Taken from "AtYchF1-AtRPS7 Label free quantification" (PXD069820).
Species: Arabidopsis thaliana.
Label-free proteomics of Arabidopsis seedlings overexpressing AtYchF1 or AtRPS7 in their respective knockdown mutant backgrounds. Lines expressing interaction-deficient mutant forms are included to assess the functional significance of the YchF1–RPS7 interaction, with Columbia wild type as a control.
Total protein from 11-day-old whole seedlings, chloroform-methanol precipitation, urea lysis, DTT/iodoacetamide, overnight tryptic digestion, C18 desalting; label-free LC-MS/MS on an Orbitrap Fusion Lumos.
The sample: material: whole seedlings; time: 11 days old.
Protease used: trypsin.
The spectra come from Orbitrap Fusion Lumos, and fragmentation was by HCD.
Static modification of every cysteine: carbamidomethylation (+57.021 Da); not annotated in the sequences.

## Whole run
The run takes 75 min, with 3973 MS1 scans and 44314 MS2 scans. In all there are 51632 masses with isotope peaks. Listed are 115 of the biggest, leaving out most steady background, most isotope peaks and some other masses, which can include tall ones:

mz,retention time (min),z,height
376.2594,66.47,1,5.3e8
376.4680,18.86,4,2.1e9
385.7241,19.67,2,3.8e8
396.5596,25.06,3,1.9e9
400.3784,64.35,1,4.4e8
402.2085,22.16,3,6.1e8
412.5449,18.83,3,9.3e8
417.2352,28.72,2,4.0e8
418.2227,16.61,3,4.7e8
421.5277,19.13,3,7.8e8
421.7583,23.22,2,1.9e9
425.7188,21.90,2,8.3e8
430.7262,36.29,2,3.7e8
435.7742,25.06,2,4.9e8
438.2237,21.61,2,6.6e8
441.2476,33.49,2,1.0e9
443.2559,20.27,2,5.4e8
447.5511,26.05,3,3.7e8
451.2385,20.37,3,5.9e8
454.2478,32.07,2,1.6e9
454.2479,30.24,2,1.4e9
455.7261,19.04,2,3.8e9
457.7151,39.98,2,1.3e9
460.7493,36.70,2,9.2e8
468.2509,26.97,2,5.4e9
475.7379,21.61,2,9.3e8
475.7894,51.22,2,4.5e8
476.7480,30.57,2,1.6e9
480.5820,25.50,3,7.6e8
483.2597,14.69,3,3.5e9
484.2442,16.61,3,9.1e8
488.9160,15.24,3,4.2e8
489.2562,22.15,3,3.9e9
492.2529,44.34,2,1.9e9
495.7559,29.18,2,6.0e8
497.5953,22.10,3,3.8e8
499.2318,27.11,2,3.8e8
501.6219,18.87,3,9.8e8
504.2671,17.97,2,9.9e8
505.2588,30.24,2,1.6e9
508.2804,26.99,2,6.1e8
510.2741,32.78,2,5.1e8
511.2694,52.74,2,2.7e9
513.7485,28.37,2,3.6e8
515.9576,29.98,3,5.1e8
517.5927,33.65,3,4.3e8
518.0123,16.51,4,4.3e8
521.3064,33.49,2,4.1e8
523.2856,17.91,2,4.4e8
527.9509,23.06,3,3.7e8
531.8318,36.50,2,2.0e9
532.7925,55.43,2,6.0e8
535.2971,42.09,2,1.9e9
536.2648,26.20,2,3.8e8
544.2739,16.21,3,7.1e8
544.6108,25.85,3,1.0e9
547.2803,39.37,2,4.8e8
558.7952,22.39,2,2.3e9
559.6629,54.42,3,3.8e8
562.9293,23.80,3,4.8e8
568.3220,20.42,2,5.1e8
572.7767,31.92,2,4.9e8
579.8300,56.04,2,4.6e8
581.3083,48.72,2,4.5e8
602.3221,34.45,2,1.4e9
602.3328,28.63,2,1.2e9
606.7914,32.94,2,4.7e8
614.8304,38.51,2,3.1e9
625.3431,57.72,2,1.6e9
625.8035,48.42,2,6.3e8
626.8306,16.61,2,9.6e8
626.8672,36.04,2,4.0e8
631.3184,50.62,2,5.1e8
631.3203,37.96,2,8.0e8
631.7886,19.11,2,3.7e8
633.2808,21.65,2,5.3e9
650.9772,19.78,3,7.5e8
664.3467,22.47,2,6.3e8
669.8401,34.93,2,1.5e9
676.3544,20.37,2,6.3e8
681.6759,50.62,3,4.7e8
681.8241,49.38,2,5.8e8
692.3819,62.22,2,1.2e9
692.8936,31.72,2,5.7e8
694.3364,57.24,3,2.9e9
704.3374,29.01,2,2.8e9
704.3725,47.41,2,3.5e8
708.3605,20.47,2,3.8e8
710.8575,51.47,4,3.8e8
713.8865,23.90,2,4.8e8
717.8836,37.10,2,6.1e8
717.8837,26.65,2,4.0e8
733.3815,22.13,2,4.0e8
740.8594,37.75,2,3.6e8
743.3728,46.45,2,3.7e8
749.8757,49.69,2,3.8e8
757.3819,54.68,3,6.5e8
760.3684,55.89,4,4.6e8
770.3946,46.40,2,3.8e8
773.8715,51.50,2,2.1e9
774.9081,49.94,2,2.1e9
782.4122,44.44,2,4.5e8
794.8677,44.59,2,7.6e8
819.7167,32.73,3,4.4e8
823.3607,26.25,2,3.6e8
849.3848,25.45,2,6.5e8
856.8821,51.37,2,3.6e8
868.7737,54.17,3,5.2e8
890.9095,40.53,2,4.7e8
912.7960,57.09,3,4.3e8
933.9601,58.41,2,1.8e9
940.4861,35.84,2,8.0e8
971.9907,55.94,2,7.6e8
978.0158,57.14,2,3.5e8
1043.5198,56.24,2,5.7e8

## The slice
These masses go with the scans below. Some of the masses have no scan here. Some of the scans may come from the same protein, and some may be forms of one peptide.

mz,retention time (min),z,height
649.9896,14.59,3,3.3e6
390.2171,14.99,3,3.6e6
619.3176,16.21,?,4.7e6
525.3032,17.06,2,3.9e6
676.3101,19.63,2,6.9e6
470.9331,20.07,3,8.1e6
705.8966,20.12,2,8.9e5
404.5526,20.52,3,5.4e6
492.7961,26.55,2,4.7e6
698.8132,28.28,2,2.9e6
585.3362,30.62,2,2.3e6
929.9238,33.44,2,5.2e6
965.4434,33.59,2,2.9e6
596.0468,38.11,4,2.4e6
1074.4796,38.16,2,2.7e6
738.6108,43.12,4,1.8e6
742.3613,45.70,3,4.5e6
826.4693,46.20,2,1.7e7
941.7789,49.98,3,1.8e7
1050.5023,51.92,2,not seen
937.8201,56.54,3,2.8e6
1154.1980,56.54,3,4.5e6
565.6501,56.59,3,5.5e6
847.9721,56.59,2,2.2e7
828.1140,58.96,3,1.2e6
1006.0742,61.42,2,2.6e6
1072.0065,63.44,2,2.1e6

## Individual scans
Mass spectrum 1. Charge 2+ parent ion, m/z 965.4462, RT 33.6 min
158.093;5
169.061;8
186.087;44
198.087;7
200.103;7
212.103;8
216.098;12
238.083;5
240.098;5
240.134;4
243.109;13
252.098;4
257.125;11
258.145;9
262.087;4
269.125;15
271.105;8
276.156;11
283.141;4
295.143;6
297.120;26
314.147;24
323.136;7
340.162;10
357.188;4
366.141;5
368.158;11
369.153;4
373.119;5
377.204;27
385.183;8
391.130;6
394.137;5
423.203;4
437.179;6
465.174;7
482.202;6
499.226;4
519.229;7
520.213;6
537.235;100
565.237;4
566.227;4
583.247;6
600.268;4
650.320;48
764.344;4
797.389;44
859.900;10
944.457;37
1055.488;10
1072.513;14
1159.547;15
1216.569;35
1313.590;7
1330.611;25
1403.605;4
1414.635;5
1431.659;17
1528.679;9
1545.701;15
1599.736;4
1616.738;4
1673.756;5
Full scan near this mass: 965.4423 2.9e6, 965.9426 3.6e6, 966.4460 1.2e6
What each peak is: 276.156 y2 +EK, 377.204 y3 +T, 537.235 y4 +C, 650.320 y5 +I, 797.389 y6 +F, 944.457 y7 +F, 1072.513 y8 +Q, 1159.547 y9 +S, 1216.569 y10 +G, 1330.611 y11 +N, 1431.659 y12 +T, 1545.701 y13 +N, 1616.738 y14 +A, 1673.756 y15 +G, 186.087 b2 +AN, 257.125 b3 +A, 314.147 b4 +G, 385.183 b5 +A, 499.226 b6 +N, 258.145 y2-H2O, 519.229 y4-H2O, 520.213 y4-NH3, 1055.488 y8-NH3, 1313.590 y11-NH3, 1414.635 y12-NH3, 1528.679 y13-NH3, 764.344 y13-H2O^2+, 169.061 b2-NH3, 240.098 b3-NH3, 297.120 b4-NH3, 368.158 b5-NH3, 482.202 b6-NH3, 583.247 b7-NH3, 158.093 a2, 357.188 a5, 198.087 int NT-H2O, 200.103 int AGA, 216.098 int NT, 243.109 int NAG, 262.087 int CT, 295.143 int FF, 373.119 int CTE-H2O, 391.130 int CTE, 423.203 int QFF
Interpretation: ANAGANTNGSQFFICTEK [99%]
From: Peptidyl-prolyl cis-trans isomerase CYP19-1 (CYP19-1, Q38900)

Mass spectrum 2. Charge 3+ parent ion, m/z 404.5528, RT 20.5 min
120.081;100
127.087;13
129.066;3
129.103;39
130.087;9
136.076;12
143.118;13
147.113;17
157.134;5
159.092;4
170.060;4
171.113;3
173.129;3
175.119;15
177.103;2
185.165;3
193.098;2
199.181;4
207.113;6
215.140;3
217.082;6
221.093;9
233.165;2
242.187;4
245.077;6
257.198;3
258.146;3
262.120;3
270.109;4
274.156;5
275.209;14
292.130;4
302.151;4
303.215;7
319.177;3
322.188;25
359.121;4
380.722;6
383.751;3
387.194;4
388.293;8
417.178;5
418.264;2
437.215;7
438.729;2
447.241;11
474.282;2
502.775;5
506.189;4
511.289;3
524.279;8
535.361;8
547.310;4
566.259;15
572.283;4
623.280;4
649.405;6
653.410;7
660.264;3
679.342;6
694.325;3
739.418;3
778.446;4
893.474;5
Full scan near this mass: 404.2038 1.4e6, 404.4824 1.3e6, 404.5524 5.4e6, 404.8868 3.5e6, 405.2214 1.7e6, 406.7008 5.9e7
What each peak is: 147.113 y1 +K, 275.209 y2 +K, 388.293 y3 +I, 535.361 y4 +F, 649.405 y5 +N, 778.446 y6 +E, 893.474 y7 +D, 447.241 y7^2+, 511.289 y8^2+ +K, 319.177 b2 +[Carbamyl]-FK, 129.103 y1-H2O, 130.087 y1-NH3, 257.198 y2-H2O, 380.722 y6-H2O^2+, 438.729 y7-NH3^2+, 502.775 y8-NH3^2+, 302.151 b2-NH3, 417.178 b3-NH3, 660.264 b5-NH3, 217.082 int DE-CO, 242.187 int IK, 245.077 int DE, 262.120 int NF, 359.121 int DEN, 506.189 int DENF, 120.081 F immonium
Interpretation: [Carbamyl]-FKDENFIKK [85%]
From: Peptidyl-prolyl cis-trans isomerase CYP19-1 (CYP19-1, Q38900) (or a close relative)

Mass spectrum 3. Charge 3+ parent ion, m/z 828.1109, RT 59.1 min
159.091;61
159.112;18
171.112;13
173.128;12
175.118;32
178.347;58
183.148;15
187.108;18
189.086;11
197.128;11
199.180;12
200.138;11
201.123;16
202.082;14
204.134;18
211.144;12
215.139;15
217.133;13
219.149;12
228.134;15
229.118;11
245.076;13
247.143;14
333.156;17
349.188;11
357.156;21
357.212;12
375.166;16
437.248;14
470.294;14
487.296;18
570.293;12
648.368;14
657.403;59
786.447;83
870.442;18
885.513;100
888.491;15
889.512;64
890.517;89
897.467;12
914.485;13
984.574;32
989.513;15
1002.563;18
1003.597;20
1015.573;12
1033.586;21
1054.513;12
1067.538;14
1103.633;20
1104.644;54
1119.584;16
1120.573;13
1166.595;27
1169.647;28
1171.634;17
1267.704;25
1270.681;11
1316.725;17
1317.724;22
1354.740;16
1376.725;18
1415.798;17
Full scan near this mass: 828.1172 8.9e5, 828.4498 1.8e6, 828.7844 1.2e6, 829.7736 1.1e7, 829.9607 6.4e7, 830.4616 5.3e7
What each peak is: none made
Interpretation: unknown

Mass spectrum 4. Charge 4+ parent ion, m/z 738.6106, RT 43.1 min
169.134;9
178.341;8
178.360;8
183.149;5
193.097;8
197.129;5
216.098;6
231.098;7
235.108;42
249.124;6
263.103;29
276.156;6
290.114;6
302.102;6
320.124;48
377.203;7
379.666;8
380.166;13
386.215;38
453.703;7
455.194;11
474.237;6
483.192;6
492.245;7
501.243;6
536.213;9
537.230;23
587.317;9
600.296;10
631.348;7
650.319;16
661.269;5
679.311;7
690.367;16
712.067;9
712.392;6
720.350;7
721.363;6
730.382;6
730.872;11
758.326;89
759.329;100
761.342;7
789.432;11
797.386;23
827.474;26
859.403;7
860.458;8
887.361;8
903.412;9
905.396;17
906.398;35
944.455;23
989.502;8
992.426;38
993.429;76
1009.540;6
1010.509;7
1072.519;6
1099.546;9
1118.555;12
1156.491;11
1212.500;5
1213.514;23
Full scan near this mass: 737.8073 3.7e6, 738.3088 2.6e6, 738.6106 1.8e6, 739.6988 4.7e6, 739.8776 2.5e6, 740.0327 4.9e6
Compared with scan 1, this peptide measures about 1021.54 Da heavier. The peaks in common include scan 1's y2, y3, y4, y5, y6, y7 and y8.
What each peak is: 276.156 y2 +EK, 377.203 y3 +T, 537.230 y4 +C, 650.319 y5 +I, 797.386 y6 +F, 944.455 y7 +F, 1072.519 y8 +Q
Interpretation: KHTGPGILSMANAGANTNGSQFFICTEK [90%]
From: Peptidyl-prolyl cis-trans isomerase CYP19-1 (CYP19-1, Q38900)
Probable second peptide in the scan: DFGYSFPCDGPGR, 2+, precursor 737.81. Ions: 263.103 b2, 320.124 b3, 386.215 y4, 501.243 y5, 661.269 y6, 758.326 y7, 905.396 y8, 992.426 y9

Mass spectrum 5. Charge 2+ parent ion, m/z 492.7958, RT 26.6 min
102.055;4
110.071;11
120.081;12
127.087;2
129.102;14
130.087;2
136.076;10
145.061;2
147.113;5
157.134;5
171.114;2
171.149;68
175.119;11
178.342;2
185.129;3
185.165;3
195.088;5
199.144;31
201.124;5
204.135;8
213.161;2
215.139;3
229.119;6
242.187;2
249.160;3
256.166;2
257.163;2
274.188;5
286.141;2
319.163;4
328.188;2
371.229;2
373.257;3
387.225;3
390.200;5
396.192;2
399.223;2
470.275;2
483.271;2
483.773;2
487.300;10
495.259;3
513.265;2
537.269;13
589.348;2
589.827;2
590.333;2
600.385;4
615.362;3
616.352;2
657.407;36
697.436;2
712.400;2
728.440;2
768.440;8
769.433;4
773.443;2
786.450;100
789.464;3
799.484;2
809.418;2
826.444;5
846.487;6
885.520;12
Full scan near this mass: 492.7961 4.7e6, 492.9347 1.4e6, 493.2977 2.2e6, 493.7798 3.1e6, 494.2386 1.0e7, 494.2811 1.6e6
What each peak is: 175.119 y1 +R, 274.188 y2 +V, 373.257 y3 +V, 487.300 y4 +N, 600.385 y5 +L, 657.407 y6 +G, 786.450 y7 +E, 885.520 y8 +V, 199.144 b2 +VV, 328.188 b3 +E, 257.163 y2-NH3, 470.275 y4-NH3, 768.440 y7-H2O, 171.149 a2, 171.114 int GL, 201.124 int VE-CO, 229.119 int VE, 286.141 int VEG, 399.223 int VEGL, 102.055 E immonium
Interpretation: VVEGLNVVR [99%]
From: Peptidyl-prolyl cis-trans isomerase CYP19-1 (CYP19-1, Q38900)

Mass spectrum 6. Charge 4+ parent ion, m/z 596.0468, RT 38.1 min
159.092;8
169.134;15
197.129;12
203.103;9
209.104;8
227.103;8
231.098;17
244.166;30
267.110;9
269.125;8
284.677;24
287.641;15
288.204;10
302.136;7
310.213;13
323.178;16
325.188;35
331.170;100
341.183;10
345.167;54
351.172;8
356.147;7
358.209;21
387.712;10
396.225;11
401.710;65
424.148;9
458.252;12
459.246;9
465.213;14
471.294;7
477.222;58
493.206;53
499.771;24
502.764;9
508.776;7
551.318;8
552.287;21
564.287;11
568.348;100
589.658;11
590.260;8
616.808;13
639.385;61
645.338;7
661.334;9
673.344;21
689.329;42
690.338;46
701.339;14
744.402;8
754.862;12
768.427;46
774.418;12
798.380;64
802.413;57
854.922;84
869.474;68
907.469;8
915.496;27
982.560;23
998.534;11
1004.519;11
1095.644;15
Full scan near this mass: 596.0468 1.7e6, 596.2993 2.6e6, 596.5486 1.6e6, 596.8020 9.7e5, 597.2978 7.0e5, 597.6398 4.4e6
What each peak is: 459.246 y8^2+, 552.287 y9^2+ +W, 616.808 y10^2+ +E, 690.338 y11^2+ +F, 754.862 y12^2+ +E, 798.380 y13^2+ +S, 854.922 y14^2+ +I, 209.104 b2 +AH, 477.222 b5 +PGN, 287.641 b6^2+ +P, 673.344 b7 +V, 345.167 b4-H2O, 269.125 int PGN, 310.213 int PVI, 159.092 W immonium
Interpretation: AHPGNPVISEFEWTTGETPRR [99%]
From: Methyl-CpG-binding domain-containing protein 10 (MBD10, Q9XI36)

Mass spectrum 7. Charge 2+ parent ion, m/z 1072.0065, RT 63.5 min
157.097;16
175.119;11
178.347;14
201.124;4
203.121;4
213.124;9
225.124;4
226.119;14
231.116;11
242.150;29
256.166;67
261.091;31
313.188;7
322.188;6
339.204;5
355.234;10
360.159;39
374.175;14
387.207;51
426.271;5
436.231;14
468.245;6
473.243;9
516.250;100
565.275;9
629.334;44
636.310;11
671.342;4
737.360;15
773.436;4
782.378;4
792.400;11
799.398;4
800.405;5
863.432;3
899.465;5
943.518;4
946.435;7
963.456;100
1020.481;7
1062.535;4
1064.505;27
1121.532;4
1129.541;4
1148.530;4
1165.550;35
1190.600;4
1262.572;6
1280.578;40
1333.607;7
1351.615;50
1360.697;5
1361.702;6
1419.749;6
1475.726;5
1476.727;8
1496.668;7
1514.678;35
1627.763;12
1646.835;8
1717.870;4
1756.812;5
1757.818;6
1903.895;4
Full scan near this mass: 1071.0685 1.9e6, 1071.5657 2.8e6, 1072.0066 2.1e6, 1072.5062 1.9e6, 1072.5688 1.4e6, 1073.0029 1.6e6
What each peak is: 175.119 y1 +R, 322.188 y2 +F, 436.231 y3 +N, 565.275 y4 +E, 636.310 y5 +A, 737.360 y6 +T, 963.456 y8 +PE, 1064.505 y9 +T, 1165.550 y10 +T, 1280.578 y11 +D, 1351.615 y12 +A, 1514.678 y13 +Y, 1627.763 y14 +L, 1756.812 y15 +E, 157.097 b1 +[Carbamyl]-I, 256.166 b2 +V, 387.207 b3 +M, 516.250 b4 +E, 629.334 b5 +L, 792.400 b6 +Y, 863.432 b7 +A, 946.435 y8-NH3, 1148.530 y10-NH3, 1262.572 y11-H2O, 1333.607 y12-H2O, 1496.668 y13-H2O, 203.121 int VM-CO, 231.116 int VM, 261.091 int ME, 360.159 int VME, 374.175 int MEL, 473.243 int VMEL, 1757.818 y15 iso1
Interpretation: [Carbamyl]-IVMELYADTTPETAENFR [90%]
From: Peptidyl-prolyl cis-trans isomerase CYP19-1 (CYP19-1, Q38900)

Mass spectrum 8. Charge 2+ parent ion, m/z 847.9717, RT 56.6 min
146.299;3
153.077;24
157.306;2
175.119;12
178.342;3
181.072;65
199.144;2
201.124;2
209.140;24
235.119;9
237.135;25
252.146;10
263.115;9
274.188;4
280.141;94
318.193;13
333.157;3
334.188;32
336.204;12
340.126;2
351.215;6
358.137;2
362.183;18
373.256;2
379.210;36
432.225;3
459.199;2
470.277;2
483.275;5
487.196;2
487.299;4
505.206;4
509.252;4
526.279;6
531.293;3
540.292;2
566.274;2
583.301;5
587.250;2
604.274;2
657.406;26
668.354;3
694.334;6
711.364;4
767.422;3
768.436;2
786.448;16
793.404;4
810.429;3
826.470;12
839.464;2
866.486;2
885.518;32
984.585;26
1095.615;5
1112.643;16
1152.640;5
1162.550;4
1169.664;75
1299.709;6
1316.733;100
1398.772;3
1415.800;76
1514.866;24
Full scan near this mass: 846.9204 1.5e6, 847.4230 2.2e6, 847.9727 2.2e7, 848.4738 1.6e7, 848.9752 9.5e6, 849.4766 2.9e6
Relative to scan 5, the neutral mass is about 710.35 Da heavier. Shared peaks include that scan's y1, y2, y3, y4, y6, y7 and y8.
What each peak is: 175.119 y1 +R, 274.188 y2 +V, 373.256 y3 +V, 487.299 y4 +N, 657.406 y6 +GL, 786.448 y7 +E, 885.518 y8 +V, 984.585 y9 +V, 1112.643 y10 +Q, 1169.664 y11 +G, 1316.733 y12 +F, 1415.800 y13 +V, 1514.866 y14 +V, 181.072 b1 +[Carbamyl]-H, 280.141 b2 +V, 379.210 b3 +V, 526.279 b4 +F, 583.301 b5 +G, 711.364 b6 +Q, 810.429 b7 +V, 470.277 y4-NH3, 768.436 y7-H2O, 1095.615 y10-NH3, 1152.640 y11-NH3, 1299.709 y12-NH3, 1398.772 y13-NH3, 694.334 b6-NH3, 793.404 b7-NH3, 153.077 a1, 252.146 a2, 351.215 a3, 839.464 prec-NH3^2+, 199.144 int VV, 333.157 int FGQ, 432.225 int VFGQ
Interpretation: [Carbamyl]-HVVFGQVVEGLNVVR [90%]
From: Peptidyl-prolyl cis-trans isomerase CYP19-1 (CYP19-1, Q38900)

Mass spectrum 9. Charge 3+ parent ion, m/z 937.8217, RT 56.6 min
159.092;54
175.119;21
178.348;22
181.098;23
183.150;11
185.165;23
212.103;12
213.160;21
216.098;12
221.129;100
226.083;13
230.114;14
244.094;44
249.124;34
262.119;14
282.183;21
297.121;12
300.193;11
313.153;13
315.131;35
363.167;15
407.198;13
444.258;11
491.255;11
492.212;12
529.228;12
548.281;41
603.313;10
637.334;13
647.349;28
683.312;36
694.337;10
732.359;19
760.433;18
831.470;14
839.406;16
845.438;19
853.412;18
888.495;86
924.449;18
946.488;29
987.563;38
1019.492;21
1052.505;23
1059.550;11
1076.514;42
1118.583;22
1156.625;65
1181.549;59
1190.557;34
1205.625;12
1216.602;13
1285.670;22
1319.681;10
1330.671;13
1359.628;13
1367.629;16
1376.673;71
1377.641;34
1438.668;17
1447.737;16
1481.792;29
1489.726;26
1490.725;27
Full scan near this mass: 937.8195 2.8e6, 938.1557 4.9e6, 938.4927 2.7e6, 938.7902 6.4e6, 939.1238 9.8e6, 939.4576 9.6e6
What each peak is: 175.119 y1 +R, 181.098 y3^2+ +AD, 603.313 y5 +EI, 732.359 y6 +E, 845.438 y7 +L, 946.488 y8 +T, 1156.625 y10 +PL, 1285.670 y11 +E, 1481.792 y13 +PV, 213.160 b2 +VL, 300.193 b3 +S, 1330.671 b12, 282.183 b3-H2O, 185.165 a2, 297.121 int NEA-H2O, 315.131 int NEA
Interpretation: VLSVLNEATCKDPVEPLTLEEIADR [99%]
From: Glucose-6-phosphate isomerase 1, chloroplastic (PGI1, Q8H103)
Probable second peptide in the scan: DAVTHLTDAQEWAGGGSMVGALVGSTQR, 3+, precursor 938.79. Ions: 548.281 y5, 637.334 b6, 647.349 y6, 760.433 y7, 831.470 y8, 853.412 b8, 888.495 y9, 924.449 b9, 987.563 y10, 1052.505 b10, 1181.549 b11, 1319.681 y14, 1367.629 b12, 1438.668 b13, 1447.737 y16

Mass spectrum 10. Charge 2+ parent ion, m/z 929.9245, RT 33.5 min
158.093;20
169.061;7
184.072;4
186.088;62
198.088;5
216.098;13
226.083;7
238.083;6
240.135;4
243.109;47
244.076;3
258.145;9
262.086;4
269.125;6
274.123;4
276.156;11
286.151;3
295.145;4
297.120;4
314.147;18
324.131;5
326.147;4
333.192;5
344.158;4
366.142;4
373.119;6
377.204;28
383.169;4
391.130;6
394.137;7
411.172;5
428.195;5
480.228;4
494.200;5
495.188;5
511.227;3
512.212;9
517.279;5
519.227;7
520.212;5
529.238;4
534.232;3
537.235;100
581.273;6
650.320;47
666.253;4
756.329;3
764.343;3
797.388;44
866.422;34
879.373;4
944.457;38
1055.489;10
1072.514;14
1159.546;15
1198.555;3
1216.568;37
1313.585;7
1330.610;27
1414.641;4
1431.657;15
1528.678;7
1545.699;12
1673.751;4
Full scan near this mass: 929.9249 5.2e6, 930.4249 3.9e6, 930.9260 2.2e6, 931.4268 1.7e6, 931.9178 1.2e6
Against scan 1, this peptide measures about 71.04 Da lighter. Recurring here: scan 1's y7, y8, y9, y10, y11, y12, y13 and y15. Shifted by that mass: scan 1's b3 to 186.088 (b2 here), b4 to 243.109 (b3 here), b5 to 314.147 (b4 here).
What each peak is: 276.156 y2 +EK, 377.204 y3 +T, 537.235 y4 +C, 650.320 y5 +I, 797.388 y6 +F, 944.457 y7 +F, 1072.514 y8 +Q, 1159.546 y9 +S, 1216.568 y10 +G, 1330.610 y11 +N, 1431.657 y12 +T, 1545.699 y13 +N, 1673.751 y15 +GA, 186.088 b2 +NA, 243.109 b3 +G, 314.147 b4 +A, 428.195 b5 +N, 529.238 b6 +T, 258.145 y2-H2O, 519.227 y4-H2O, 520.212 y4-NH3, 1055.489 y8-NH3, 1198.555 y10-H2O, 1313.585 y11-NH3, 1414.641 y12-NH3, 1528.678 y13-NH3, 764.343 y13-H2O^2+, 169.061 b2-NH3, 226.083 b3-NH3, 297.120 b4-NH3, 511.227 b6-H2O, 512.212 b6-NH3, 158.093 a2, 286.151 a4, 198.088 int NT-H2O, 216.098 int NT, 244.076 int CT-H2O, 262.086 int CT, 274.123 int IC, 295.145 int FF, 344.158 int GANT, 373.119 int CTE-H2O, 391.130 int CTE
Interpretation: NAGANTNGSQFFICTEK [99%]
From: Peptidyl-prolyl cis-trans isomerase CYP19-1 (CYP19-1, Q38900)

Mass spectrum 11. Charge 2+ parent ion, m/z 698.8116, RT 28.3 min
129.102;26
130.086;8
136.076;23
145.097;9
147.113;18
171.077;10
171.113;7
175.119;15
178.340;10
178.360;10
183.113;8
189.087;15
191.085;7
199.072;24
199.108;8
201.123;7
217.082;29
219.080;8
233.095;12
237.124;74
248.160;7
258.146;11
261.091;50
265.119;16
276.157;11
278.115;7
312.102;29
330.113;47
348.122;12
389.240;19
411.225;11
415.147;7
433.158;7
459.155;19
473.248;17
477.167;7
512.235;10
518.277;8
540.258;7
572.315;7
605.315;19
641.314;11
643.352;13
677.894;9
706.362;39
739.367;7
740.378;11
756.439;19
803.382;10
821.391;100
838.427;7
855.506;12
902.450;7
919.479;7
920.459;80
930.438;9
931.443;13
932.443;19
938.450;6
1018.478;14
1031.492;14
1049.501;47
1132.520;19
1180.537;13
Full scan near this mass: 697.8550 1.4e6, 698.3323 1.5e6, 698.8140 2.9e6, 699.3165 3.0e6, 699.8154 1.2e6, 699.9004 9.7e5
What each peak is: 147.113 y1 +K, 276.157 y2 +E, 389.240 y3 +L, 605.315 y5 +SE, 706.362 y6 +T, 821.391 y7 +D, 920.459 y8 +V, 1049.501 y9 +E, 1180.537 y10 +M, 217.082 b2 +ES, 348.122 b3 +M, 477.167 b4 +E, 129.102 y1-H2O, 130.086 y1-NH3, 258.146 y2-H2O, 803.382 y7-H2O, 902.450 y8-H2O, 1031.492 y9-H2O, 199.072 b2-H2O, 330.113 b3-H2O, 459.155 b4-H2O, 189.087 a2, 191.085 int SM-CO, 219.080 int SM, 233.095 int ME-CO, 261.091 int ME, 433.158 int DTSE
Interpretation: ESMEVDTSELEK [99%]
From: Methyl-CpG-binding domain-containing protein 10 (MBD10, Q9XI36)

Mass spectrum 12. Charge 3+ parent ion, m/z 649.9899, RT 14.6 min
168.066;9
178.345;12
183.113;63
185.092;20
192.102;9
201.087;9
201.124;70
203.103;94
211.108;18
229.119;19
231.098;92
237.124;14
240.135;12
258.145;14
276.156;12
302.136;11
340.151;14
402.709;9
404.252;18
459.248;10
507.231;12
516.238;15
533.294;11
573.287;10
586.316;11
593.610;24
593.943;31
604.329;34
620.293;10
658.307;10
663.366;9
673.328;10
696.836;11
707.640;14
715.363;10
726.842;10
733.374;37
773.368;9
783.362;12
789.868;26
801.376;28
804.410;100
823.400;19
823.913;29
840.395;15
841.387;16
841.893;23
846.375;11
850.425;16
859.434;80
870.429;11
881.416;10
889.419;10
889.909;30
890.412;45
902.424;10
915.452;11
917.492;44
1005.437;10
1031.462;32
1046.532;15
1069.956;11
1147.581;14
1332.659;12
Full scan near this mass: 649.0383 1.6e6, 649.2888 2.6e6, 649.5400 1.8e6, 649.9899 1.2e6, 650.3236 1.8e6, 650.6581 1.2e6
What each peak is: 276.156 y2 +EK, 404.252 y3 +K, 533.294 y4 +E, 604.329 y5 +A, 733.374 y6 +E, 804.410 y7 +A, 402.709 y7^2+, 917.492 y8 +I, 459.248 y8^2+, 1046.532 y9 +E, 1147.581 y10 +T, 1332.659 y12 +GQ, 823.913 y15^2+ +GKE, 859.434 y16^2+ +A, 231.098 b2 +TE, 302.136 b3 +A, 673.328 b7, 801.376 b8 +Q, 902.424 b9 +T, 1031.462 b10 +E, 516.238 b10^2+, 258.145 y2-H2O, 586.316 y5-H2O, 715.363 y6-H2O, 850.425 y16-H2O^2+, 915.452 y17-NH3^2+, 783.362 b8-H2O, 507.231 b10-H2O^2+, 203.103 a2, 201.087 int EA
Interpretation: TEAGKEGQTEIAEAEKEK [99%]
From: Methyl-CpG-binding domain-containing protein 10 (MBD10, Q9XI36)

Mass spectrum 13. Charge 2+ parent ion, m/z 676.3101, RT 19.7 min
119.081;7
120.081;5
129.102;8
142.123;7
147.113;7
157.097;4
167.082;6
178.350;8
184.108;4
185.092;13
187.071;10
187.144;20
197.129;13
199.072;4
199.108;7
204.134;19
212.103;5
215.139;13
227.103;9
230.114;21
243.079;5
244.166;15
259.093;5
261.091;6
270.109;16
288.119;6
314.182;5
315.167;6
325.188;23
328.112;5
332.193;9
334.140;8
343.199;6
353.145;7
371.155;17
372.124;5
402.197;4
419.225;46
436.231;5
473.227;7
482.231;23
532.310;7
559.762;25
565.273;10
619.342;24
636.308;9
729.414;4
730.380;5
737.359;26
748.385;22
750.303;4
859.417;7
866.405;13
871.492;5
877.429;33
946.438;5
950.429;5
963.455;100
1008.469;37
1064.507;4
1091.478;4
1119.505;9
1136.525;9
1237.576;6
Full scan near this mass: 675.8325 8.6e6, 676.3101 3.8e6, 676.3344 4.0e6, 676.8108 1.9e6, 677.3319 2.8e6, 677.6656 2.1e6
Relative to scan 7, this peptide measures about 791.39 Da lighter. The peaks in common include scan 7's y3, y4, y5, y6, y8 and y9.
What each peak is: 436.231 y3 +NFR, 565.273 y4 +E, 636.308 y5 +A, 737.359 y6 +T, 866.405 y7 +E, 963.455 y8 +P, 482.231 y8^2+, 1064.507 y9 +T, 187.071 b2 +AD, 288.119 b3 +T, 946.438 y8-NH3, 473.227 y8-H2O^2+, 270.109 b3-H2O, 371.155 b4-H2O, 120.081 F immonium
Interpretation: ADTTPETAENFR [99%]
From: Peptidyl-prolyl cis-trans isomerase CYP19-1 (CYP19-1, Q38900)

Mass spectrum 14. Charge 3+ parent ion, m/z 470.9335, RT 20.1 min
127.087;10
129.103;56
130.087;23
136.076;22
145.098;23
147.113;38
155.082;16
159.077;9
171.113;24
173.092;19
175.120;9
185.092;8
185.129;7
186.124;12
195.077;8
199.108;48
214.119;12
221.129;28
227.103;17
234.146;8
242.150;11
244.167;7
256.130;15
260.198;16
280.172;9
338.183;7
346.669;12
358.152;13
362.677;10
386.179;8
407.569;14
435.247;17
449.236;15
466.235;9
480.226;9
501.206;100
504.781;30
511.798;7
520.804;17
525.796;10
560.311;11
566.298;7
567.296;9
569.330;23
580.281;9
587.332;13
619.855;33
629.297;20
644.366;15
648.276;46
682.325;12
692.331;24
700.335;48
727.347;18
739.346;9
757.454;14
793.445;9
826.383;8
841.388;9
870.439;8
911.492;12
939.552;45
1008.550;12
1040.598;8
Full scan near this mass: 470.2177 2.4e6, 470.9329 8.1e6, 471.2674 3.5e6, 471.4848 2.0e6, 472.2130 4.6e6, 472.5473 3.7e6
What each peak is: 147.113 y1 +K, 260.198 y2 +L, 939.552 y8, 1040.598 y9 +T, 520.804 y9^2+, 569.330 y10^2+ +P, 619.855 y11^2+ +T, 173.092 b2 +AT, 129.103 y1-H2O, 130.087 y1-NH3, 511.798 y9-H2O^2+, 155.082 b2-H2O, 256.130 b3-H2O, 567.296 b11-H2O^2+, 145.098 a2
Interpretation: ATTPTPDKEPLLK [99%]
From: Methyl-CpG-binding domain-containing protein 10 (MBD10, Q9XI36)

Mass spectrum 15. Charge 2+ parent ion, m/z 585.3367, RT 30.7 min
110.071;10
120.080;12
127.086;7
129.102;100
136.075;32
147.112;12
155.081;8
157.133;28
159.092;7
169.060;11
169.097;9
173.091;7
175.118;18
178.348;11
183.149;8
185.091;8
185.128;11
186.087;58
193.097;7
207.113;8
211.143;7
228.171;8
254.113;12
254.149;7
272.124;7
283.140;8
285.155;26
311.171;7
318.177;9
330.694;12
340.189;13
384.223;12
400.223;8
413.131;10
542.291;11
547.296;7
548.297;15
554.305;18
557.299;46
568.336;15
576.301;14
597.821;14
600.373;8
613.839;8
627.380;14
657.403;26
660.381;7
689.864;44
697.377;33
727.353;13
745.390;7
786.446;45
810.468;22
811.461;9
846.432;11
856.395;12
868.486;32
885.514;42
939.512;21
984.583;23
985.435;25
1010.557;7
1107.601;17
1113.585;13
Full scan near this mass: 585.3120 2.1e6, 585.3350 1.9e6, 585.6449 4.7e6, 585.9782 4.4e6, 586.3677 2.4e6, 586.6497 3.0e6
Relative to scan 5, the neutral mass is about 185.08 Da heavier. Recurring here: scan 5's y1, y6, y7 and y8. Moved by the same mass: scan 5's b2 to 384.223 (b4 here).
What each peak is: 175.118 y1 +R, 657.403 y6, 786.446 y7 +E, 885.514 y8 +V, 984.583 y9 +V, 186.087 b2 +GQ, 285.155 b3 +V, 384.223 b4 +V, 868.486 y8-NH3, 169.060 b2-NH3
Interpretation: GQVVEGLNVVR [99%]
From: Peptidyl-prolyl cis-trans isomerase CYP19-1 (CYP19-1, Q38900)

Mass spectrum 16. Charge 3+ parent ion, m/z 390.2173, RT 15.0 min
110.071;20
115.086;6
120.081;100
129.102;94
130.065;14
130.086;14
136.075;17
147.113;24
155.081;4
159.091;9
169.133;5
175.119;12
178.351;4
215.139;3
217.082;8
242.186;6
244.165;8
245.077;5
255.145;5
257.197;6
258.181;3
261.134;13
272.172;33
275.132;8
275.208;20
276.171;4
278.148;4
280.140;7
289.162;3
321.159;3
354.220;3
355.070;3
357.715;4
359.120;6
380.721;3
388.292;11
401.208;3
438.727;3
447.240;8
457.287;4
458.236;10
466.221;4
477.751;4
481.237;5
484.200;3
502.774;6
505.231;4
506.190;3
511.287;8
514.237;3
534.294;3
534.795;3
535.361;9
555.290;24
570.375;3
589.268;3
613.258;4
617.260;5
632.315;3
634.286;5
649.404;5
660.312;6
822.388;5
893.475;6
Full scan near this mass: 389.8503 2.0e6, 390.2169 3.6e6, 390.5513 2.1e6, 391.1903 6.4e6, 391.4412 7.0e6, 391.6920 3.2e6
Relative to scan 2, the neutral mass is about 43.01 Da lighter. Shared peaks include that scan's y1, y2, y3, y4, y5, y7, y7^2+ and y8^2+. Shifted by that mass: scan 2's b2 to 276.171.
What each peak is: 147.113 y1 +K, 275.208 y2 +K, 388.292 y3 +I, 535.361 y4 +F, 649.404 y5 +N, 893.475 y7 +DE, 447.240 y7^2+, 511.287 y8^2+ +K, 276.171 b2 +FK, 634.286 b5 +DEN, 129.102 y1-H2O, 130.086 y1-NH3, 257.197 y2-H2O, 258.181 y2-NH3, 380.721 y6-H2O^2+, 438.727 y7-NH3^2+, 502.774 y8-NH3^2+, 617.260 b5-NH3, 359.120 int DEN, 506.190 int DENF, 120.081 F immonium
Interpretation: FKDENFIKK [99%]
From: Peptidyl-prolyl cis-trans isomerase CYP19-1 (CYP19-1, Q38900) (or a close relative)

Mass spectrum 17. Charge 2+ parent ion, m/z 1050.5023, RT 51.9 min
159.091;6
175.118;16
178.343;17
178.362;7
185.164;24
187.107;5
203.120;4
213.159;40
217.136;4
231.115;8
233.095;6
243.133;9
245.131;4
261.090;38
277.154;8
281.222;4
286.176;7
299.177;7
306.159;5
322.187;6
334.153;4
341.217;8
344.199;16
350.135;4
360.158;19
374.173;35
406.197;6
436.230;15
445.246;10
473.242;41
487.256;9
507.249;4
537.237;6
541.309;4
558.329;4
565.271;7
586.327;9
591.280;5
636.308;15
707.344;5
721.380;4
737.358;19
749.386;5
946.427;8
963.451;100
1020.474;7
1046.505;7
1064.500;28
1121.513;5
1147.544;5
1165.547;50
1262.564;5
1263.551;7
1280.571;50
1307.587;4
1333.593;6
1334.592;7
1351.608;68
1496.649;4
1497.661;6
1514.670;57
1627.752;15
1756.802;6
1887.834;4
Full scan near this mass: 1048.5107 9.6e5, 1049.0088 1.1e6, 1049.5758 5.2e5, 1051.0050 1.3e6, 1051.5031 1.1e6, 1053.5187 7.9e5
Compared with scan 7, the neutral mass is about 43.01 Da lighter. The peaks in common include scan 7's y8, y9, y10, y11, y12, y13, y14 and y15. Moved by the same mass: that scan's b2 to 213.159, b3 to 344.199, b4 to 473.242, b5 to 586.327, b6 to 749.386.
What each peak is: 175.118 y1 +R, 322.187 y2 +F, 436.230 y3 +N, 565.271 y4 +E, 636.308 y5 +A, 737.358 y6 +T, 963.451 y8 +PE, 1064.500 y9 +T, 1165.547 y10 +T, 1280.571 y11 +D, 1351.608 y12 +A, 1514.670 y13 +Y, 1627.752 y14 +L, 1756.802 y15 +E, 1887.834 y16 +M, 213.159 b2 +IV, 344.199 b3 +M, 473.242 b4 +E, 586.327 b5 +L, 749.386 b6 +Y, 946.427 y8-NH3, 1147.544 y10-H2O, 1262.564 y11-H2O, 1263.551 y11-NH3, 1333.593 y12-H2O, 1334.592 y12-NH3, 1496.649 y13-H2O, 185.164 a2, 445.246 a4, 558.329 a5, 203.120 int VM-CO, 231.115 int VM, 233.095 int ME-CO, 243.133 int EL, 261.090 int ME, 277.154 int LY, 350.135 int YAD, 360.158 int VME, 374.173 int MEL, 406.197 int ELY, 537.237 int MELY, 1497.661 y13-H2O iso1
Interpretation: IVMELYADTTPETAENFR [99%]
From: Peptidyl-prolyl cis-trans isomerase CYP19-1 (CYP19-1, Q38900)

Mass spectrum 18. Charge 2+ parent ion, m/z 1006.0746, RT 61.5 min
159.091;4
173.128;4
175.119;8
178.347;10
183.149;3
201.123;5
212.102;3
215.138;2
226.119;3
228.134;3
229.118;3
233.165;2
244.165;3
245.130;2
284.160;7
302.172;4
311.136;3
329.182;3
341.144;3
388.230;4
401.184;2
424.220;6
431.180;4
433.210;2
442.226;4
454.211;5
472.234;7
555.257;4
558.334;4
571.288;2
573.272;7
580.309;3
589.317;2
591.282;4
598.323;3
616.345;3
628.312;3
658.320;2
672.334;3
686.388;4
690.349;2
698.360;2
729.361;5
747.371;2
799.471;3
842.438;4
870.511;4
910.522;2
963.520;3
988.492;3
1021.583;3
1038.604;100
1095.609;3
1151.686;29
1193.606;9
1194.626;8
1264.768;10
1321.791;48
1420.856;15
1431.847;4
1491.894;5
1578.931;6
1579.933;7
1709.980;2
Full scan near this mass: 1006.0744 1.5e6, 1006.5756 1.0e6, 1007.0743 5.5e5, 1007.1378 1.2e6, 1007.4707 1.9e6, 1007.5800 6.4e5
What each peak is: 175.119 y1 +R, 388.230 y3 +NV, 558.334 y5 +GI, 686.388 y6 +Q, 799.471 y7 +L, 870.511 y8 +A, 1038.604 y10 +PA, 1151.686 y11 +L, 1264.768 y12 +L, 1321.791 y13 +G, 1420.856 y14 +V, 1491.894 y15 +A, 1578.931 y16 +S, 1709.980 y17 +M, 302.172 b3 +TSI, 433.210 b4 +M, 591.282 b6 +SA, 690.349 b7 +V, 747.371 b8 +G, 1021.583 y10-NH3, 284.160 b3-H2O, 573.272 b6-H2O, 672.334 b7-H2O, 729.361 b8-H2O, 842.438 b9-H2O, 173.128 int SI-CO, 201.123 int SI, 228.134 int IN, 245.130 int IM, 1579.933 y16 iso1
Interpretation: TSIMSAVGLLPAALQGINVR [99%]
From: Glucose-6-phosphate isomerase 1, chloroplastic (PGI1, Q8H103)

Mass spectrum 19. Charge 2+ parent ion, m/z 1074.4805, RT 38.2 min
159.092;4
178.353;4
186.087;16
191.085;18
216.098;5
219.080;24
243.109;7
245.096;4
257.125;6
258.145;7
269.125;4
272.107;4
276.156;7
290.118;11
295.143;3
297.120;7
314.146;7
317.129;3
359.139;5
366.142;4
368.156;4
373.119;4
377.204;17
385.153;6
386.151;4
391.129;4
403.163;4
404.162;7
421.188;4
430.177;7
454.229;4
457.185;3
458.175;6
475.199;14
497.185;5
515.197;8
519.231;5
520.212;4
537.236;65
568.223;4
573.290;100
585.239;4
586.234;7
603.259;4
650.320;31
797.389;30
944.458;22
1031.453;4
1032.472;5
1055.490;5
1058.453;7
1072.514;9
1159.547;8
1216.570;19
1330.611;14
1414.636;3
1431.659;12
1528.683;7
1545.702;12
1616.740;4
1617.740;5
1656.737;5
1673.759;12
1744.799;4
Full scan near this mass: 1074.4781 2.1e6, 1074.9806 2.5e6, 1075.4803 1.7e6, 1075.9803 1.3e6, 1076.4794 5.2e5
Against scan 1, the neutral mass is about 218.07 Da heavier. Shared peaks include scan 1's y8, y9, y10, y11, y12, y13, y14 and y15. Moved by the same mass: that scan's b2 to 404.162 (b4 here), b3 to 475.199 (b5 here), b5 to 603.259 (b7 here).
What each peak is: 276.156 y2 +EK, 377.204 y3 +T, 537.236 y4 +C, 650.320 y5 +I, 797.389 y6 +F, 944.458 y7 +F, 1072.514 y8 +Q, 1159.547 y9 +S, 1216.570 y10 +G, 1330.611 y11 +N, 1431.659 y12 +T, 1545.702 y13 +N, 1616.740 y14 +A, 1673.759 y15 +G, 1744.799 y16 +A, 219.080 b2 +SM, 290.118 b3 +A, 404.162 b4 +N, 475.199 b5 +A, 603.259 b7 +GA, 258.145 y2-H2O, 520.212 y4-NH3, 1055.490 y8-NH3, 1414.636 y12-NH3, 1528.683 y13-NH3, 1656.737 y15-NH3, 272.107 b3-H2O, 386.151 b4-H2O, 457.185 b5-H2O, 458.175 b5-NH3, 515.197 b6-NH3, 586.234 b7-NH3, 191.085 a2, 186.087 int AN, 216.098 int NT, 243.109 int NAG, 257.125 int ANA, 295.143 int FF, 314.146 int ANAG, 317.129 int MAN, 373.119 int CTE-H2O, 391.129 int CTE, 1617.740 y14 iso1
Interpretation: SMANAGANTNGSQFFICTEK [99%]
From: Peptidyl-prolyl cis-trans isomerase CYP19-1 (CYP19-1, Q38900)

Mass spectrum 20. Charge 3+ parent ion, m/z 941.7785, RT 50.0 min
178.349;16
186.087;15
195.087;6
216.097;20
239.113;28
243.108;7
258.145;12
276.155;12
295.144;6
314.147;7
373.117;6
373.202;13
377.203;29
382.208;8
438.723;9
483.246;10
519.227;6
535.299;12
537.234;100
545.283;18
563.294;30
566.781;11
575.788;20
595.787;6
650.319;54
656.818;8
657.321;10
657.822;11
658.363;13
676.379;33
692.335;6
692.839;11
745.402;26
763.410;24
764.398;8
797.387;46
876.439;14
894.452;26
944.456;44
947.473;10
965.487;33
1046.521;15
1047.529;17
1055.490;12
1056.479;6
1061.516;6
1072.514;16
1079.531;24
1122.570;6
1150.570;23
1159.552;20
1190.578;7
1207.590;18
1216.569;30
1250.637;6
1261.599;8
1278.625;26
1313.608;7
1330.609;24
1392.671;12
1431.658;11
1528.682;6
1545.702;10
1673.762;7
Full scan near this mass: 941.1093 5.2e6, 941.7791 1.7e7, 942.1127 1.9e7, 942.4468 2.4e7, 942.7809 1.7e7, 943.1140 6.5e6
Relative to scan 4, this peptide measures about 128.10 Da lighter. The peaks in common include that scan's y2, y3, y4, y5, y6, y7 and y8.
What each peak is: 276.155 y2 +EK, 377.203 y3 +T, 537.234 y4 +C, 650.319 y5 +I, 797.387 y6 +F, 944.456 y7 +F, 1072.514 y8 +Q, 1159.552 y9 +S, 1216.569 y10 +G, 1330.609 y11 +N, 1431.658 y12 +T, 1545.702 y13 +N, 1673.762 y15 +GA, 239.113 b2 +HT, 563.294 b6, 676.379 b7 +L, 763.410 b8 +S, 382.208 b8^2+, 894.452 b9 +M, 965.487 b10 +A, 483.246 b10^2+, 1079.531 b11 +N, 1150.570 b12 +A, 575.788 b12^2+, 1207.590 b13 +G, 1278.625 b14 +A, 1392.671 b15 +N, 258.145 y2-H2O, 519.227 y4-H2O, 1055.490 y8-NH3, 1528.682 y13-NH3, 545.283 b6-H2O, 658.363 b7-H2O, 745.402 b8-H2O, 373.202 b8-H2O^2+, 876.439 b9-H2O, 438.723 b9-H2O^2+, 947.473 b10-H2O, 1061.516 b11-H2O, 566.781 b12-H2O^2+, 595.787 b13-NH3^2+, 1261.599 b14-NH3, 535.299 a6, 1122.570 a12, 1250.637 a14, 186.087 int AN, 216.097 int NT, 243.108 int NAG, 295.144 int FF, 314.147 int ANAG
Interpretation: HTGPGILSMANAGANTNGSQFFICTEK [99%]
From: Peptidyl-prolyl cis-trans isomerase CYP19-1 (CYP19-1, Q38900)

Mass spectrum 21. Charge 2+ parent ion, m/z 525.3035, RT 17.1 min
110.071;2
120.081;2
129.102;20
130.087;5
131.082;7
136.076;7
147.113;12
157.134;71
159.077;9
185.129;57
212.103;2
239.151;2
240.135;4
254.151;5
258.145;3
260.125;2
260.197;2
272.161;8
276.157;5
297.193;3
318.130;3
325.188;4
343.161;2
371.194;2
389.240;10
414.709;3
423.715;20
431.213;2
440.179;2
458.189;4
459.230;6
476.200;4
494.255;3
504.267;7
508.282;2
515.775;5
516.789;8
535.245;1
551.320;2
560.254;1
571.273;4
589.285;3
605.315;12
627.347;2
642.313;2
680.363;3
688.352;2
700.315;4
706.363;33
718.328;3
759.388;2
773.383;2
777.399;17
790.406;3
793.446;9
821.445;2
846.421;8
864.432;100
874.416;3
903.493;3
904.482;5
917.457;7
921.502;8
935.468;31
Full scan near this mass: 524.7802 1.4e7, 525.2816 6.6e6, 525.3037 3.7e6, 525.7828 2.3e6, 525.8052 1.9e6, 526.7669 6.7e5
What each peak is: 147.113 y1 +K, 260.197 y2 +L, 551.320 y4 +QY, 680.363 y5 +E, 793.446 y6 +L, 921.502 y7 +Q, 627.347 b5, 790.406 b6 +Y, 903.493 b7 +L, 129.102 y1-H2O, 130.087 y1-NH3, 904.482 y7-NH3, 239.151 b2-H2O, 240.135 b2-NH3, 773.383 b6-NH3, 516.789 prec-NH3^2+, 136.076 Y immonium
Interpretation: KQLEQYLK [90%]
From: Methyl-CpG-binding domain-containing protein 10 (MBD10, Q9XI36) (or a close relative)
Probable second peptide in the scan: LASATTDLEK, 2+, precursor 524.78. Ions: 185.129 b2, 272.161 b3, 276.157 y2, 389.240 y3, 504.267 y4, 605.315 y5, 706.363 y6, 777.399 y7, 864.432 y8, 935.468 y9

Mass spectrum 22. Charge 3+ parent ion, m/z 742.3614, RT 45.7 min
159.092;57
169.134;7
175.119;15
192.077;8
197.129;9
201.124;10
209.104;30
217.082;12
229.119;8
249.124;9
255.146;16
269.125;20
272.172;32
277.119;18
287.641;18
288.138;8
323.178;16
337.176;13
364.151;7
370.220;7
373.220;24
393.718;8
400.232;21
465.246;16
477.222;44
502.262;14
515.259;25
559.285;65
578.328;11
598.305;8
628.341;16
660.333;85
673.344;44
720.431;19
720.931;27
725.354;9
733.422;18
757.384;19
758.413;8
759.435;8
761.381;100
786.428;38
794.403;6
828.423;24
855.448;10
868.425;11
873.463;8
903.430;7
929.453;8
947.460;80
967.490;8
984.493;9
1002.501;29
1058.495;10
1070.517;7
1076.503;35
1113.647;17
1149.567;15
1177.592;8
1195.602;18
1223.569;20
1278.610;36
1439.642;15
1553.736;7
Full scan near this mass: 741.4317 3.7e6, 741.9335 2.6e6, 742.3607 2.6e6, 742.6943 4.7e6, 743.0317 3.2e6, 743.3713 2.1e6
Against scan 6, the neutral mass is about 156.10 Da lighter. Recurring here: scan 6's b2, b5, b6^2+ and b7.
What each peak is: 175.119 y1 +R, 272.172 y2 +P, 373.220 y3 +T, 502.262 y4 +E, 559.285 y5 +G, 660.333 y6 +T, 761.381 y7 +T, 947.460 y8 +W, 1076.503 y9 +E, 1223.569 y10 +F, 1439.642 y12 +SE, 209.104 b2 +AH, 477.222 b5 +PGN, 287.641 b6^2+ +P, 673.344 b7 +V, 337.176 b7^2+, 786.428 b8 +I, 393.718 b8^2+, 873.463 b9 +S, 1002.501 b10 +E, 1149.567 b11 +F, 1278.610 b12 +E, 255.146 y2-NH3, 929.453 y8-H2O, 1058.495 y9-H2O, 855.448 b9-H2O, 984.493 b10-H2O, 169.134 int PV-CO, 197.129 int PV, 201.124 int IS, 217.082 int SE, 249.124 int EF-CO, 269.125 int PGN, 277.119 int EF, 364.151 int SEF, 465.246 int PGNPV, 578.328 int PGNPVI, 159.092 W immonium
Interpretation: AHPGNPVISEFEWTTGETPR [99%]
From: Methyl-CpG-binding domain-containing protein 10 (MBD10, Q9XI36)

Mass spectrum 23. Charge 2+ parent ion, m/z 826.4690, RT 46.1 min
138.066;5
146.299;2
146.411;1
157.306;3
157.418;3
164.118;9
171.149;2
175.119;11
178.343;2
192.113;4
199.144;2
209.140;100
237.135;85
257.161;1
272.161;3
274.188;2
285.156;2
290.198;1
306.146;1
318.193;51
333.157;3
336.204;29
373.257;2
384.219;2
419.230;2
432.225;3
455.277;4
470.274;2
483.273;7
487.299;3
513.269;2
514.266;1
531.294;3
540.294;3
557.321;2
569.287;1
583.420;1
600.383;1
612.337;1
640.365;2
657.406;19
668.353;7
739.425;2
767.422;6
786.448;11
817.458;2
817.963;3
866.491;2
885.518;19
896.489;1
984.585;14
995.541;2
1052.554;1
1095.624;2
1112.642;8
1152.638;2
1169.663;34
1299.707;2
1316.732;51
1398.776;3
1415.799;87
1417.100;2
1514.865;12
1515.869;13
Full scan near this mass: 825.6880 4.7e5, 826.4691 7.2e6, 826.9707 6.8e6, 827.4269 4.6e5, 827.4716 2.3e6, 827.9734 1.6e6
Compared with scan 8, the neutral mass is about 43.01 Da lighter. Recurring here: scan 8's y7, y8, y9, y10, y11, y12, y13 and y14. Moved by the same mass: that scan's b2 to 237.135, b3 to 336.204, b4 to 483.273, b5 to 540.294, b6 to 668.353.
What each peak is: 175.119 y1 +R, 274.188 y2 +V, 373.257 y3 +V, 487.299 y4 +N, 600.383 y5 +L, 657.406 y6 +G, 786.448 y7 +E, 885.518 y8 +V, 984.585 y9 +V, 1112.642 y10 +Q, 1169.663 y11 +G, 1316.732 y12 +F, 1415.799 y13 +V, 1514.865 y14 +V, 237.135 b2 +HV, 336.204 b3 +V, 483.273 b4 +F, 540.294 b5 +G, 668.353 b6 +Q, 767.422 b7 +V, 384.219 b7^2+, 866.491 b8 +V, 995.541 b9 +E, 1052.554 b10 +G, 257.161 y2-NH3, 470.274 y4-NH3, 1095.624 y10-NH3, 1152.638 y11-NH3, 1299.707 y12-NH3, 1398.776 y13-NH3, 318.193 b3-H2O, 209.140 a2, 455.277 a4, 739.425 a7, 817.458 prec-H2O^2+, 817.963 prec-NH3^2+, 171.149 int VV-CO, 199.144 int VV, 285.156 int GQV, 333.157 int FGQ, 432.225 int VFGQ, 1515.869 y14 iso1
Interpretation: HVVFGQVVEGLNVVR [99%]
From: Peptidyl-prolyl cis-trans isomerase CYP19-1 (CYP19-1, Q38900)

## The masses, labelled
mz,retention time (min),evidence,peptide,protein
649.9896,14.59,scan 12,TEAGKEGQTEIAEAEKEK,MBD10
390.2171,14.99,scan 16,FKDENFIKK,CYP19-1 (or a close relative)
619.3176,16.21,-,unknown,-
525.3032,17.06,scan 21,KQLEQYLK,MBD10 (or a close relative)
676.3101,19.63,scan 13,ADTTPETAENFR,CYP19-1
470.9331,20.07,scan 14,ATTPTPDKEPLLK,MBD10
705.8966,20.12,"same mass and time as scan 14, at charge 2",ATTPTPDKEPLLK,MBD10
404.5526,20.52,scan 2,[Carbamyl]-FKDENFIKK,CYP19-1 (or a close relative)
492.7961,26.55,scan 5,VVEGLNVVR,CYP19-1
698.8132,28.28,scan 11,ESMEVDTSELEK,MBD10
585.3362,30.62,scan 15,GQVVEGLNVVR,CYP19-1
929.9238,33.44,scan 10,NAGANTNGSQFFICTEK,CYP19-1
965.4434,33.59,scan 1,ANAGANTNGSQFFICTEK,CYP19-1
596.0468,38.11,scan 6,AHPGNPVISEFEWTTGETPRR,MBD10
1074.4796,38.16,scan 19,SMANAGANTNGSQFFICTEK,CYP19-1
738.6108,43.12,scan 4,KHTGPGILSMANAGANTNGSQFFICTEK,CYP19-1
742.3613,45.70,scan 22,AHPGNPVISEFEWTTGETPR,MBD10
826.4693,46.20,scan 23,HVVFGQVVEGLNVVR,CYP19-1
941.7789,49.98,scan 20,HTGPGILSMANAGANTNGSQFFICTEK,CYP19-1
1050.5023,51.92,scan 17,IVMELYADTTPETAENFR,CYP19-1
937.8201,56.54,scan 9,VLSVLNEATCKDPVEPLTLEEIADR,PGI1
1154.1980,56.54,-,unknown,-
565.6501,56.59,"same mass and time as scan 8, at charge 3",[Carbamyl]-HVVFGQVVEGLNVVR,CYP19-1
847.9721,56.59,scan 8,[Carbamyl]-HVVFGQVVEGLNVVR,CYP19-1
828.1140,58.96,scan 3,unknown,-
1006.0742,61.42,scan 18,TSIMSAVGLLPAALQGINVR,PGI1
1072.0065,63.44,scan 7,[Carbamyl]-IVMELYADTTPETAENFR,CYP19-1

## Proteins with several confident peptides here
- Scans 1, 2, 4, 5, 7, 8, 10, 13, 15, 16, 17, 19, 20 and 23: 11 peptides of Peptidyl-prolyl cis-trans isomerase CYP19-1 (CYP19-1, Q38900). These scans cover residues 21-38, 91-126 and 134-148 of its 173 residues. 1 of the peptides could also come from a close relative.
- Scans 6, 11, 12, 14, 21 and 22: 6 peptides of Methyl-CpG-binding domain-containing protein 10 (MBD10, Q9XI36). These scans cover residues 49-77, 87-99, 176-193 and 213-224 of its 384 residues. 1 of the peptides could also come from a close relative.
- Scans 9 and 18: 2 peptides of Glucose-6-phosphate isomerase 1, chloroplastic (PGI1, Q8H103). These scans cover residues 309-328 and 539-563 of its 613 residues.